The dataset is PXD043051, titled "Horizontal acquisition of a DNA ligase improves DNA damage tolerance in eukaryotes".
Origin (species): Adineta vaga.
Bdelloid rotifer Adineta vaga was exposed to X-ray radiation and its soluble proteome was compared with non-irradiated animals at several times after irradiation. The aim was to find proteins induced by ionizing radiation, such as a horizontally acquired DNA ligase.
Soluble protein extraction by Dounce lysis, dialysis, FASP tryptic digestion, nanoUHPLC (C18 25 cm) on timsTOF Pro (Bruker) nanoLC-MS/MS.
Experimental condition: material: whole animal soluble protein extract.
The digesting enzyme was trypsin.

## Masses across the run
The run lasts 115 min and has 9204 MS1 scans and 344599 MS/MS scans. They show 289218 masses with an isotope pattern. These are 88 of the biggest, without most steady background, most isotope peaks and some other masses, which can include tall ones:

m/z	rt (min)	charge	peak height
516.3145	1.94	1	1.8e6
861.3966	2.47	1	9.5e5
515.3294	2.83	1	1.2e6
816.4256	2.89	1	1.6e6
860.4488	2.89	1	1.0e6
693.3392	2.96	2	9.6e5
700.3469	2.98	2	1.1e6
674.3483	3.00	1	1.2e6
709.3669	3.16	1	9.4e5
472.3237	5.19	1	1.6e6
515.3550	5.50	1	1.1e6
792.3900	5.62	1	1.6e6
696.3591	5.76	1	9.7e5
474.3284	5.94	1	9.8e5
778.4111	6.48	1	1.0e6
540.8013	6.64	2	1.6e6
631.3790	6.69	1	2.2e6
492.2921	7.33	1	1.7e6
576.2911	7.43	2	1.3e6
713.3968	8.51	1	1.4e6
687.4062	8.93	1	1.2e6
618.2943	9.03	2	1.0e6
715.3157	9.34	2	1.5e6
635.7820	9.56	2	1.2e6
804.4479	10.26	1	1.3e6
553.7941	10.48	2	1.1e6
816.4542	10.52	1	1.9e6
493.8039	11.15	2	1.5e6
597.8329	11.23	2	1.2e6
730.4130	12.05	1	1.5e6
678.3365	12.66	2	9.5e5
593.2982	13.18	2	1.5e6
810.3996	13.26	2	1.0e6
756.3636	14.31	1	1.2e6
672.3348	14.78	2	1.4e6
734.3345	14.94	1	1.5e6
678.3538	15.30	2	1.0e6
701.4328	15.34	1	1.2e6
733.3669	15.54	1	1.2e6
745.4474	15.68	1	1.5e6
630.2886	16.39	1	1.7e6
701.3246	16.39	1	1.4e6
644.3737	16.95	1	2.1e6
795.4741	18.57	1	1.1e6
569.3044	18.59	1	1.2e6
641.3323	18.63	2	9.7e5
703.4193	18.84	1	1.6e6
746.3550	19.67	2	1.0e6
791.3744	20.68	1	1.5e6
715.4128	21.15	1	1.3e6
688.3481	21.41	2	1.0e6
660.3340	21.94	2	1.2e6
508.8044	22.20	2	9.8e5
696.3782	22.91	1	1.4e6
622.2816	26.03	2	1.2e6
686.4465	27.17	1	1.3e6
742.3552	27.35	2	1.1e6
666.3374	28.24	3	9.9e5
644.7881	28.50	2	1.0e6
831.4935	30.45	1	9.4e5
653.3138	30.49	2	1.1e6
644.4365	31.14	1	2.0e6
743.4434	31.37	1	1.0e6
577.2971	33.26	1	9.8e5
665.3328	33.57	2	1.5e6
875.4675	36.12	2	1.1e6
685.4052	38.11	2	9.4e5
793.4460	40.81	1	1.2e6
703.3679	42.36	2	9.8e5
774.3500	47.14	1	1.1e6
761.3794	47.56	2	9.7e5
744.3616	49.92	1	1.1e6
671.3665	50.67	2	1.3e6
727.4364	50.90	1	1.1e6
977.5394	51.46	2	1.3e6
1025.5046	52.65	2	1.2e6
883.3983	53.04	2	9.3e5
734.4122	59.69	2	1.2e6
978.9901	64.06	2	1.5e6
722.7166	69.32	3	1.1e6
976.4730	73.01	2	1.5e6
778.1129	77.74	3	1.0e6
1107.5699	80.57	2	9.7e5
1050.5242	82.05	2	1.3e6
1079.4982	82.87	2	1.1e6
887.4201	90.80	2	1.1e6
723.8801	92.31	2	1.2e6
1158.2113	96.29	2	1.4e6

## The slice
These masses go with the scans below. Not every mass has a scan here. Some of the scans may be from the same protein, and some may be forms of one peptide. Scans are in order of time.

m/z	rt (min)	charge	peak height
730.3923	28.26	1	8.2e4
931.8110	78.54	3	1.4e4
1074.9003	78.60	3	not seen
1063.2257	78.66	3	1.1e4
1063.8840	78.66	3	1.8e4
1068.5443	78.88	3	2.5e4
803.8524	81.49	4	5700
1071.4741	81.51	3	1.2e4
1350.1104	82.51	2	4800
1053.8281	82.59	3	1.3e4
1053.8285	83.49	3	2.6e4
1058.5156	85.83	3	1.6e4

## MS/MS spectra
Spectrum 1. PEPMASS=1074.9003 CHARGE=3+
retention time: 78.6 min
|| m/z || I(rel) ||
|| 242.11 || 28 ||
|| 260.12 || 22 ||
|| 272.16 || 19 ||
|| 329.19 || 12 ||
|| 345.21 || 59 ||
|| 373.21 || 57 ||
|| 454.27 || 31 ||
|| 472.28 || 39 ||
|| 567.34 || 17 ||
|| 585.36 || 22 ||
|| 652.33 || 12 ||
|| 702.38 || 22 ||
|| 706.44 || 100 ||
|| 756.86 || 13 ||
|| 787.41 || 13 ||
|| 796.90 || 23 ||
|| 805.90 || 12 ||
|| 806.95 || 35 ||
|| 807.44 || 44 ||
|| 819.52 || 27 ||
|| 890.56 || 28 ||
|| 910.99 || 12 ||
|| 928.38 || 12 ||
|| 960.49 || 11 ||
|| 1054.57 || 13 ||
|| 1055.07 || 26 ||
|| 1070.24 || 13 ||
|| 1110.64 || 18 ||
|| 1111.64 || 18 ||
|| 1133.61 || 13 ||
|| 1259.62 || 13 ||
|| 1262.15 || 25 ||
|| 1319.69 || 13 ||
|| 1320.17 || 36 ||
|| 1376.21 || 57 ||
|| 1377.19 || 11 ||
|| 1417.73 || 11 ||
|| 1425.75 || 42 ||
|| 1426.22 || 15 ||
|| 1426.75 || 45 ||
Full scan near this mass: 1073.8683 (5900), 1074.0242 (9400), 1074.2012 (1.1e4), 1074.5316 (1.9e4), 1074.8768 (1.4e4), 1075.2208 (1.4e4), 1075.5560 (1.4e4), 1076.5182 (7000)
Assigned peaks: 706.44 (y6+) | 345.21 (y6-NH3++) | 373.21 (b4+) | 1376.21 (b26++) | 807.44 (y14++ M+1) | 1425.75 (y26++) | 472.28 (b5+) | 806.95 (y14++) | 454.27 (b5-H2O+) | 890.56 (y8+) | 242.11 (b3-H2O+) | 819.52 (y7+) | 1055.07 (y18++ M+1) | 1262.15 (y23++) | 796.90 (b16-H2O++) | 260.12 (b3+) | 585.36 (b6+) | 272.16 (int TGI) | 1111.64 (y10+ M+1) | 1110.64 (y10+) | 567.34 (b6-H2O+) | 787.41 (b8+) | 1319.69 (y24++) | 1054.57 (y18++) | 910.99 (b18++) | 805.90 (b16++)
Best hit: TTGIVLDSGDGVTH(+57.02)TVPIYEGYALPHAILR 35%
Source protein: a variant or close relative of Actin (EDS130_LOCUS10977, A0A814A413, Adineta ricciae), if the peptide is right

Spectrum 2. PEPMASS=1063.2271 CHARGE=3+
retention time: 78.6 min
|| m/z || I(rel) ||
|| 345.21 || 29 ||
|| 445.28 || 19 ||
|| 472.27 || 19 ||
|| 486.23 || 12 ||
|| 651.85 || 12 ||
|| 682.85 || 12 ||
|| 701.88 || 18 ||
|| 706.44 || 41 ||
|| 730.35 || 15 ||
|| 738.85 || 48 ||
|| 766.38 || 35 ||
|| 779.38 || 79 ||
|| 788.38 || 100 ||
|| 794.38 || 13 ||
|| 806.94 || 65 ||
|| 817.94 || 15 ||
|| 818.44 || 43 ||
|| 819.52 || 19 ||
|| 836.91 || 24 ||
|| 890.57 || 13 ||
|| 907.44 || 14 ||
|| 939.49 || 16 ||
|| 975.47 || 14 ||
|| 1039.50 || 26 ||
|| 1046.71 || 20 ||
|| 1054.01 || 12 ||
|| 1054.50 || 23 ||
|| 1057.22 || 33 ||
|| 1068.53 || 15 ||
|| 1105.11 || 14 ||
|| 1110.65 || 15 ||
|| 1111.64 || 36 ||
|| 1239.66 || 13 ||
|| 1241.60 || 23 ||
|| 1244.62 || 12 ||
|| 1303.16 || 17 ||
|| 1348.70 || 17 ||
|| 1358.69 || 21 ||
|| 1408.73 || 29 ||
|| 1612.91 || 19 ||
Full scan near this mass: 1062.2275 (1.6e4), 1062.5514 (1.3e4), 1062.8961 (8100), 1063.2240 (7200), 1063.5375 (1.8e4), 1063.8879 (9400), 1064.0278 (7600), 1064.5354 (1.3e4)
Assigned peaks: 788.38 (b16++) | 779.38 (b16-H2O++) | 806.94 (y14++) | 738.85 (b15++) | 706.44 (y6+) | 1057.22 (parent-H2O+++) | 345.21 (y6-NH3++) | 1039.50 (b20++) | 836.91 (b17++) | 1241.60 (b24++) | 1358.69 (b26++) | 472.27 (b5+) | 819.52 (y7+) | 1612.91 (y14+) | 701.88 (y12++) | 1110.65 (y10+) | 1239.66 (y11+) | 890.57 (y8+) | 1244.62 (y23++)
Best hit: TTGIVLDSGDGVTHTVPIYEGYALPHAILR and a sodium ion in place of a proton (+21.982 Da), position not fixed by the fragments 40%
Source protein: a variant or close relative of Actin (EDS130_LOCUS10977, A0A814A413, Adineta ricciae), if the peptide is right

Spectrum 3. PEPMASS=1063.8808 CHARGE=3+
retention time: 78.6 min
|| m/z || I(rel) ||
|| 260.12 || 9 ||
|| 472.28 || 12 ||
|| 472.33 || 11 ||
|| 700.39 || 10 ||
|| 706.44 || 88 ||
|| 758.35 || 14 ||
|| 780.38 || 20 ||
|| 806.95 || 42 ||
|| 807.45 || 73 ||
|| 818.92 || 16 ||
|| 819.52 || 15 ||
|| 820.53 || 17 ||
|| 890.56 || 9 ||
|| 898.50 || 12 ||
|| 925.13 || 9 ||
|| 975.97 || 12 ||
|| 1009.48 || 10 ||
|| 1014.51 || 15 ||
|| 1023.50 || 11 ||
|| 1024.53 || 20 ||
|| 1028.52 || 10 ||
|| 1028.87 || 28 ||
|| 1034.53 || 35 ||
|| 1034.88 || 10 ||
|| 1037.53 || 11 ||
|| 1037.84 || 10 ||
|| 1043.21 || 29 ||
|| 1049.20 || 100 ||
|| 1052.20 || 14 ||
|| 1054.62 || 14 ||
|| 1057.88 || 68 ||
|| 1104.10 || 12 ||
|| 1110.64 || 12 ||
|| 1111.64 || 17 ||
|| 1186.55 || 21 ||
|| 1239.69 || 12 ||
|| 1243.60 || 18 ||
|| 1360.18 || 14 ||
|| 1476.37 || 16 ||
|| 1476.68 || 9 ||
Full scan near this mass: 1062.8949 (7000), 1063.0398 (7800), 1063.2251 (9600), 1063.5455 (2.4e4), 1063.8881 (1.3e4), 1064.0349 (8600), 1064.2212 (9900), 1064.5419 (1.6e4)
Assigned peaks: 706.44 (y6+) | 807.45 (y14++ M+1) | 1057.88 (parent-H2O+++) | 806.95 (y14++) | 780.38 (b16-H2O++) | 819.52 (y7+) | 472.28 (b5+) | 1239.69 (y11+) | 1110.64 (y10+) | 975.97 (b19++) | 898.50 (y16-NH3++) | 1104.10 (y20++) | 472.33 (y4+) | 700.39 (b7+) | 260.12 (b3+) | 890.56 (y8+)
Best hit: TTGIVLDSGDGVTHTVPIYEGYALPHAILR with an aluminium ion in place of three protons (+23.958 Da) (unlocalised) 40%
Source protein: a variant or close relative of Actin (EDS130_LOCUS10977, A0A814A413, Adineta ricciae), if the peptide is right

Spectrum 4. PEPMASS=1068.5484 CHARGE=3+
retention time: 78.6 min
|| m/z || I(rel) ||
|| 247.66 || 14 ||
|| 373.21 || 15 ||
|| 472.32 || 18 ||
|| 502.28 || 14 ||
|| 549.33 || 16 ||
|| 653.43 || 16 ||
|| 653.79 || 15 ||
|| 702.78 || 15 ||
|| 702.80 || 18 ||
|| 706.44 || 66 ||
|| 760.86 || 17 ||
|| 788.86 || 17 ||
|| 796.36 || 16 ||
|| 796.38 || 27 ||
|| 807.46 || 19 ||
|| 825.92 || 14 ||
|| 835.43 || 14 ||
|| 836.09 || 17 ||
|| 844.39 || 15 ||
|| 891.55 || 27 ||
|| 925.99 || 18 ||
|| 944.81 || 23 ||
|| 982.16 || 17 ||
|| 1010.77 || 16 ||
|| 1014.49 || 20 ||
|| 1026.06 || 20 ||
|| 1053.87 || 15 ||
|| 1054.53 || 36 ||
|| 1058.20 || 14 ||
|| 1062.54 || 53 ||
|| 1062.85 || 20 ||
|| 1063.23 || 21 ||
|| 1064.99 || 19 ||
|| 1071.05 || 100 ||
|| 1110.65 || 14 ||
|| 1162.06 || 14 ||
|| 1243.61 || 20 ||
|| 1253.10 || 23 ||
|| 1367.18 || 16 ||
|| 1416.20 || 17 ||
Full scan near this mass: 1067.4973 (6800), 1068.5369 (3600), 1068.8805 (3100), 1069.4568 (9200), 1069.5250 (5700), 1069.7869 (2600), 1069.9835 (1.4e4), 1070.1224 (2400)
Assigned peaks: 706.44 (y6+) | 1062.54 (parent-H2O+++) | 796.38 (b16++) | 1026.06 (y18++) | 1243.61 (y23-H2O++) | 472.32 (y4+) | 1416.20 (y26++) | 373.21 (b4+) | 1110.65 (y10+)
Best hit: TTGIVLDSGDGVTHTVPIYEGYALPHAILR with a potassium ion in place of a proton (+37.956 Da); the site is not settled 40%
Source protein: a variant or close relative of Actin (EDS130_LOCUS10977, A0A814A413, Adineta ricciae), if the peptide is right

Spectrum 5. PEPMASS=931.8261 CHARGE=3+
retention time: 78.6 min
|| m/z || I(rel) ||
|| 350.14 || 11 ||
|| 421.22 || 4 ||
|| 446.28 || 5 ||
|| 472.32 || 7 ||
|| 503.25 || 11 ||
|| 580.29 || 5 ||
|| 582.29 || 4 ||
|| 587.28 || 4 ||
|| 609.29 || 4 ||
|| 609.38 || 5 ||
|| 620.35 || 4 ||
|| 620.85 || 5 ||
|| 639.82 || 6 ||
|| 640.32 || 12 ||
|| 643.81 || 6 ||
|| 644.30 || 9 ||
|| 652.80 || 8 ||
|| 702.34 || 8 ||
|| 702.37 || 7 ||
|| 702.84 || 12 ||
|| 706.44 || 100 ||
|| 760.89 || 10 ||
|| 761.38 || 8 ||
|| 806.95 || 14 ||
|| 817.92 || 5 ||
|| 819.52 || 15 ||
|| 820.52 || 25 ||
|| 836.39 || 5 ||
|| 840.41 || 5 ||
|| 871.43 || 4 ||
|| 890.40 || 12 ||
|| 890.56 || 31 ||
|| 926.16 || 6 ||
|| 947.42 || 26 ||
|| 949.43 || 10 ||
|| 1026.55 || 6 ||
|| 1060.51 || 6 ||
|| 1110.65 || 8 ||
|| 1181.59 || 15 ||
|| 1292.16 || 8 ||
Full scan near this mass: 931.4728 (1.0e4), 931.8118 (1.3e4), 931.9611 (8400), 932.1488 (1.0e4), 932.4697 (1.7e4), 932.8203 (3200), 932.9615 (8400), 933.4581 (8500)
Assigned peaks: 706.44 (y6+) | 890.56 (y8+) | 1181.59 (b12+) | 819.52 (y7+) | 806.95 (y14++) | 503.25 (int PIYE) | 350.14 (int YEG) | 1110.65 (y10+) | 472.32 (y4+) | 639.82 (b13++) | 926.16 (parent-NH3+++) | 609.38 (y5+) | 620.85 (y11++ M+1) | 620.35 (y11++) | 582.29 (b12-H2O++) | 587.28 (b6+)
Best hit: VLDSGDGVTHTVPIYEGYALPHAILR 90%
Source protein: a variant or close relative of Actin (EDS130_LOCUS10977, A0A814A413, Adineta ricciae)

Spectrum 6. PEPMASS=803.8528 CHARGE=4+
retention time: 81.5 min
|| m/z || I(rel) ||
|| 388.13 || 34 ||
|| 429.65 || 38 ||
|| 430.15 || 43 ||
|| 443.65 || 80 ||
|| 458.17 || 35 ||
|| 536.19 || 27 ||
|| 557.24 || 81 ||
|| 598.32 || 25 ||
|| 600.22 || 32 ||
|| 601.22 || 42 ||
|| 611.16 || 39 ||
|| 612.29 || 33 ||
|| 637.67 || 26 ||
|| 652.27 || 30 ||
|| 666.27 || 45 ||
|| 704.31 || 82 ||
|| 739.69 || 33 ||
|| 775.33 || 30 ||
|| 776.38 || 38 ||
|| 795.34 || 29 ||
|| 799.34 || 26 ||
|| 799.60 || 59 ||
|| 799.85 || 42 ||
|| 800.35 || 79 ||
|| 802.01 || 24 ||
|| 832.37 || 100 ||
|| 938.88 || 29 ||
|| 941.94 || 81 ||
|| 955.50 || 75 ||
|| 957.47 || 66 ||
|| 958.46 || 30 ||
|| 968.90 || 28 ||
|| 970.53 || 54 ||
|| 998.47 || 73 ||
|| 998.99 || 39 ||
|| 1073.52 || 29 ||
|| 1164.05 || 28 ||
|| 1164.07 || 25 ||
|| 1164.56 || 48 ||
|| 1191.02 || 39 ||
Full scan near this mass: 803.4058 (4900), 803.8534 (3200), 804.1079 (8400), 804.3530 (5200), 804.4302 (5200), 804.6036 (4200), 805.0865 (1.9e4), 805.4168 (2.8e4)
Assigned peaks: 832.37 (b7+) | 704.31 (b6+) | 557.24 (b5+) | 957.47 (y8+) | 799.60 (parent-NH3++++) | 799.85 (parent-NH3++++ M+1) | 1191.02 (y21++) | 458.17 (b4+) | 612.29 (y10++) | 968.90 (y17++) | 799.34 (parent-H2O++++)
Best hit: C(+57.02)PEAVFQPSFLGM(+15.99)ETAGIHETTYNSIMK with a calcium ion in place of two protons (+37.947 Da) (unlocalised) 35%
Source protein: a variant or close relative of Actin (EDS130_LOCUS10977, A0A814A413, Adineta ricciae), if the peptide is right

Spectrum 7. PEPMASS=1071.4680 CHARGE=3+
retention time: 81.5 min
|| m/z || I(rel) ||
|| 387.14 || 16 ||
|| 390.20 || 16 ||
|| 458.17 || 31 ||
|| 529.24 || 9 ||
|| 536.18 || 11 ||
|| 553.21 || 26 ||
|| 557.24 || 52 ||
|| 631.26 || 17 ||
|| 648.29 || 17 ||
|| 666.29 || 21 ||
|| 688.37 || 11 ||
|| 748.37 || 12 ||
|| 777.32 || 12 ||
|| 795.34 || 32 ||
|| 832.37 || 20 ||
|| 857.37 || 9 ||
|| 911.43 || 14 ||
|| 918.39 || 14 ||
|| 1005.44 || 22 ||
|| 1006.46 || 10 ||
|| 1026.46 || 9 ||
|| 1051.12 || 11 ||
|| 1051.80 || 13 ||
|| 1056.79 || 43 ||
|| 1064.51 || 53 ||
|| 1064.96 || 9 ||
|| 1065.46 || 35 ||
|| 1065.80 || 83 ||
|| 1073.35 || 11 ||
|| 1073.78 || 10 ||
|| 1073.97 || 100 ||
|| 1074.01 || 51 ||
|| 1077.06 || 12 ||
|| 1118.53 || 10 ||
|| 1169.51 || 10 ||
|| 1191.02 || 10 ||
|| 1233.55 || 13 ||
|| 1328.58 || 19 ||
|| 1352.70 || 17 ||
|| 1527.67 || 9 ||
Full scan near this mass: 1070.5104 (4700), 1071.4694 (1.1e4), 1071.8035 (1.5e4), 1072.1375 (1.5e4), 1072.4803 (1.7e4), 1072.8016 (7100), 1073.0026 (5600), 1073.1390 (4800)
Assigned peaks: 1065.80 (parent-NH3+++) | 557.24 (b5+) | 1065.46 (parent-H2O+++) | 458.17 (b4+) | 832.37 (b7+) | 1328.58 (y23++) | 387.14 (b3+) | 1191.02 (y21++) | 529.24 (a5+)
Best hit: C(+57.02)PEAVFQPSFLGM(+15.99)ETAGIHETTYNSIMK and a calcium ion in place of two protons (+37.947 Da), position not fixed by the fragments 20% or C(+57.02)PEAVFQPSFLGMETAGIHETTYNSIM(+15.99)K plus a calcium ion in place of two protons (+37.947 Da), site not determined 10%
The doubt is over which residue is modified.
Source protein: a variant or close relative of Actin (EDS130_LOCUS10977, A0A814A413, Adineta ricciae), if the peptide is right

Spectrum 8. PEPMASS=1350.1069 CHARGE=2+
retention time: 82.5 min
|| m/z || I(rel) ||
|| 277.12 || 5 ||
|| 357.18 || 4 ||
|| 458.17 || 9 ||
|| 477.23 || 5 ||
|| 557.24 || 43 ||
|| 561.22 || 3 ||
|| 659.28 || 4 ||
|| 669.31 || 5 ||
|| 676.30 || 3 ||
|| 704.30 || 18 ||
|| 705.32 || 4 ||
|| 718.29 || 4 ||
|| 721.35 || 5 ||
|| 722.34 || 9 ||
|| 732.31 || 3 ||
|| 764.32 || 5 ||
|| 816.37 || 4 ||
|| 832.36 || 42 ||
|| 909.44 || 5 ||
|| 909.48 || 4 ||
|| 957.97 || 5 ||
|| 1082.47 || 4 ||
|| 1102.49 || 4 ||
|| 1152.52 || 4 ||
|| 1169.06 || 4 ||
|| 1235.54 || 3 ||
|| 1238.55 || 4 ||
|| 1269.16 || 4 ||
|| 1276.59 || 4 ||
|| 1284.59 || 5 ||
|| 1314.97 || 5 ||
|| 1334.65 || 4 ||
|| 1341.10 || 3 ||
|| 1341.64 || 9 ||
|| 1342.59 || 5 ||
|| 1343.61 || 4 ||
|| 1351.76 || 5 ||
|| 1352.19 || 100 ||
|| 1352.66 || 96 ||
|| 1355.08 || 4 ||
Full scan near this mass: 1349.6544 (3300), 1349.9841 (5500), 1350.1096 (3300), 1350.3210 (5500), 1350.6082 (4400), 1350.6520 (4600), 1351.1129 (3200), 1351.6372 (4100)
Assigned peaks: 557.24 (b5+) | 832.36 (b7+) | 704.30 (b6+) | 458.17 (b4+) | 764.32 (y6+) | 1276.59 (b11+) | 1235.54 (y11+) | 1341.10 (parent-H2O++)
Best hit: C(+57.02)PEAVFQPSFLGMETAGIHETTYN 90%
Source protein: a variant or close relative of Actin (EDS130_LOCUS10977, A0A814A413, Adineta ricciae)

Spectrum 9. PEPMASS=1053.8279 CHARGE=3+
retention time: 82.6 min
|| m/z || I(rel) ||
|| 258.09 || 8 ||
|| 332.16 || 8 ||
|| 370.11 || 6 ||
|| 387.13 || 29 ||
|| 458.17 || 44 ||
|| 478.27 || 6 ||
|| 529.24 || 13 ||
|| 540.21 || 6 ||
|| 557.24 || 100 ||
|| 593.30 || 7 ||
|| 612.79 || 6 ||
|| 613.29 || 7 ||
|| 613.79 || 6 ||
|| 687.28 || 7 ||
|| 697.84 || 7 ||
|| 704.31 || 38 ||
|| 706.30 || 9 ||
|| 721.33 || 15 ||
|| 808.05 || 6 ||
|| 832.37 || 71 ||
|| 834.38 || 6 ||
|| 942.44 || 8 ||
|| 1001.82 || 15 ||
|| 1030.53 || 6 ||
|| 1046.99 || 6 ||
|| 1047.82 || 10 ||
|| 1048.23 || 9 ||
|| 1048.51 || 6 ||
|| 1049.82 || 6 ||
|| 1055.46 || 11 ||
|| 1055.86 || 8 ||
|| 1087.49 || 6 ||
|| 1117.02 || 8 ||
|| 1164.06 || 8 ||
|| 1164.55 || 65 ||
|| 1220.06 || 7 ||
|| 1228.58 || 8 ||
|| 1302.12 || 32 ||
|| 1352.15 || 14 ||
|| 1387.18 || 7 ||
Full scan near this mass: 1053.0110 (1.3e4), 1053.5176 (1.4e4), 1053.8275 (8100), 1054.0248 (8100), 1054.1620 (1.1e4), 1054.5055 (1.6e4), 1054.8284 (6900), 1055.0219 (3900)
Against scan 8, the neutral mass is about 460.26 Da heavier. Recurring here: that scan's b4+, b5+, b6+ and b7+.
Assigned peaks: 557.24 (b5+) | 832.37 (b7+) | 1164.55 (y21++) | 458.17 (b4+) | 704.31 (b6+) | 1302.12 (y23++) | 387.13 (b3+) | 529.24 (a5+) | 1047.82 (parent-H2O+++) | 1228.58 (y22++) | 258.09 (b2+) | 332.16 (int PSF) | 942.44 (y17++) | 593.30 (y5+) | 613.29 (y10++ M+1) | 1387.18 (y25++) | 1220.06 (y22-NH3++) | 697.84 (y12++) | 1087.49 (y9+) | 478.27 (y4+) | 612.79 (y10++)
Best hit: C(+57.02)PEAVFQPSFLGMETAGIHETTYN(+0.98)SIMK 90%
Source protein: a variant or close relative of Actin (EDS130_LOCUS10977, A0A814A413, Adineta ricciae)

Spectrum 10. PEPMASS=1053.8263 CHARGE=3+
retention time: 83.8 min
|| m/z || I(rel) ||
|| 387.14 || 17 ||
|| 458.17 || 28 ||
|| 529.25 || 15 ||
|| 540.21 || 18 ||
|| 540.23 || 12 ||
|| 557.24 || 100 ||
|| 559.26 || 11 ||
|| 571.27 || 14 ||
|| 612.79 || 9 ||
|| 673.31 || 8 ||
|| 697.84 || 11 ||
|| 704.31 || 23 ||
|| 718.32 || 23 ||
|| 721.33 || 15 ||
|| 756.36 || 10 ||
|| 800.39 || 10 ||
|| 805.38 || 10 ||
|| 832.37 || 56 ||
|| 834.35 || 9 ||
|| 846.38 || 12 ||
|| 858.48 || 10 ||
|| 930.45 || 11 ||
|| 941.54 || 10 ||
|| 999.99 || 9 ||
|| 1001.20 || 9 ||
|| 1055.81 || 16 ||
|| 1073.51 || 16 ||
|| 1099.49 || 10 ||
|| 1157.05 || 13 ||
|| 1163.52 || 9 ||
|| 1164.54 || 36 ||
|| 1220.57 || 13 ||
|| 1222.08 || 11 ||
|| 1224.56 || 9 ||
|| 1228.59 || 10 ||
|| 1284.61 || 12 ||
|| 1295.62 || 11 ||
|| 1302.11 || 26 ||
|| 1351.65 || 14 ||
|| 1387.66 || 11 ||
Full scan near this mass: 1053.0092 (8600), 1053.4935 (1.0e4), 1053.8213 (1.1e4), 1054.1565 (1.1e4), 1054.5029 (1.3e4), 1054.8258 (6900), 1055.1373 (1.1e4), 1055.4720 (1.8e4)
The same precursor as scan 9. Recurring here: that scan's b5+, b6+, b7+, y10++, y12++, y21++, y22++ and y23++.
Assigned peaks: 557.24 (b5+) | 832.37 (b7+) | 1164.54 (y21++) | 458.17 (b4+) | 1302.11 (y23++) | 704.31 (b6+) | 387.14 (b3+) | 529.25 (a5+) | 1351.65 (y24++) | 697.84 (y12++) | 756.36 (y6+) | 1228.59 (y22++) | 1224.56 (y10+) | 1163.52 (b10+) | 612.79 (y10++)
Best hit: C(+57.02)PEAVFQPSFLGMETAGIHETTYN(+0.98)SIMK 80%
Source protein: a variant or close relative of Actin (EDS130_LOCUS10977, A0A814A413, Adineta ricciae), if the peptide is right

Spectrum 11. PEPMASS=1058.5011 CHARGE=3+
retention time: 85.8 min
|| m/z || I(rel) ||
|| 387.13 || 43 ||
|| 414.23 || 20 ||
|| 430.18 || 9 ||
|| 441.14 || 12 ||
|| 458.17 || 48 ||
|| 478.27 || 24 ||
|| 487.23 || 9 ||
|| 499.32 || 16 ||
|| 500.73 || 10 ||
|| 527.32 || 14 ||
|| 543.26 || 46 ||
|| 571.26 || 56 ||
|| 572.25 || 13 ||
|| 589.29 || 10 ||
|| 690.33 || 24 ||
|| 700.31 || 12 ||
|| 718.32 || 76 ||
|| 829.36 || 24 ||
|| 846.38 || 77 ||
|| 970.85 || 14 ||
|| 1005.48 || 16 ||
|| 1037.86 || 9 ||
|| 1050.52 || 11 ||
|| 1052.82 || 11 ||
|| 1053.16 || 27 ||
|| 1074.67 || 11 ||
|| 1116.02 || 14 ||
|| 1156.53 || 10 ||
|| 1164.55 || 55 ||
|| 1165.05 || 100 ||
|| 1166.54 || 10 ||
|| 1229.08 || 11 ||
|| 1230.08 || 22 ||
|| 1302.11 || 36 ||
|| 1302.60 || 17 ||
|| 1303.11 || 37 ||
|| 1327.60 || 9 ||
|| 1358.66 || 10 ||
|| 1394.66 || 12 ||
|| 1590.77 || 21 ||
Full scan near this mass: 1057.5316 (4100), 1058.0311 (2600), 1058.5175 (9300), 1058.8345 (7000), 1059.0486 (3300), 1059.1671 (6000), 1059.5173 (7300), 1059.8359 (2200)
Assigned peaks: 1165.05 (y21++ M+1) | 846.38 (b7+) | 718.32 (b6+) | 571.26 (b5+) | 1164.55 (y21++) | 458.17 (b4+) | 543.26 (a5+) | 387.13 (b3+) | 1302.11 (y23++) | 1053.16 (parent-NH3+++ M+1) | 478.27 (y4+) | 690.33 (a6+) | 829.36 (b7-NH3+) | 1116.02 (y20++) | 1394.66 (y12+) | 700.31 (b6-H2O+) | 1052.82 (parent-NH3+++) | 1358.66 (y24++)
Best hit: C(+57.02)PEALFQPSFLGMETAGIHETTYN(+0.98)SIMK 80%
Source protein: a variant or close relative of Actin (EDS130_LOCUS10977, A0A814A413, Adineta ricciae), if the peptide is right

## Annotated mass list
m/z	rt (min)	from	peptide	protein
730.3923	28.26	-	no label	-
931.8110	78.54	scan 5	VLDSGDGVTHTVPIYEGYALPHAILR	a variant or close relative of Actin (A0A814A413)
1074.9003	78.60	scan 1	TTGIVLDSGDGVTH(+57.02)TVPIYEGYALPHAILR (only a guess)	a variant or close relative of Actin (A0A814A413), if the peptide is right
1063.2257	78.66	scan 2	TTGIVLDSGDGVTHTVPIYEGYALPHAILR plus a sodium ion in place of a proton (+21.982 Da), site not determined (only a guess)	a variant or close relative of Actin (A0A814A413), if the peptide is right
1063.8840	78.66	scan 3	TTGIVLDSGDGVTHTVPIYEGYALPHAILR and an aluminium ion in place of three protons (+23.958 Da), position not fixed by the fragments (only a guess)	a variant or close relative of Actin (A0A814A413), if the peptide is right
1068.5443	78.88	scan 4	TTGIVLDSGDGVTHTVPIYEGYALPHAILR and a potassium ion in place of a proton (+37.956 Da), position not fixed by the fragments (only a guess)	a variant or close relative of Actin (A0A814A413), if the peptide is right
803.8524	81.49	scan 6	C(+57.02)PEAVFQPSFLGM(+15.99)ETAGIHETTYNSIMK, carrying a calcium ion in place of two protons (+37.947 Da) at an undetermined site (only a guess)	a variant or close relative of Actin (A0A814A413), if the peptide is right
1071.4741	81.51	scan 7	C(+57.02)PEAVFQPSFLGM(+15.99)ETAGIHETTYNSIMK + a calcium ion in place of two protons (+37.947 Da) (site open) (only a guess)	a variant or close relative of Actin (A0A814A413), if the peptide is right
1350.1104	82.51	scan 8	C(+57.02)PEAVFQPSFLGMETAGIHETTYN	a variant or close relative of Actin (A0A814A413)
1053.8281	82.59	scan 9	C(+57.02)PEAVFQPSFLGMETAGIHETTYN(+0.98)SIMK	a variant or close relative of Actin (A0A814A413)
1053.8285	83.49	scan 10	C(+57.02)PEAVFQPSFLGMETAGIHETTYN(+0.98)SIMK (uncertain)	a variant or close relative of Actin (A0A814A413), if the peptide is right
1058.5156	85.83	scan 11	C(+57.02)PEALFQPSFLGMETAGIHETTYN(+0.98)SIMK (uncertain)	a variant or close relative of Actin (A0A814A413), if the peptide is right

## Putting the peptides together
- Scans 5, 8 and 9: 3 peptides of Actin (EDS130_LOCUS10977, A0A814A413, Adineta ricciae) or of its close relatives. Scans 1, 2, 3, 4, 6, 7, 10 and 11 may belong here too.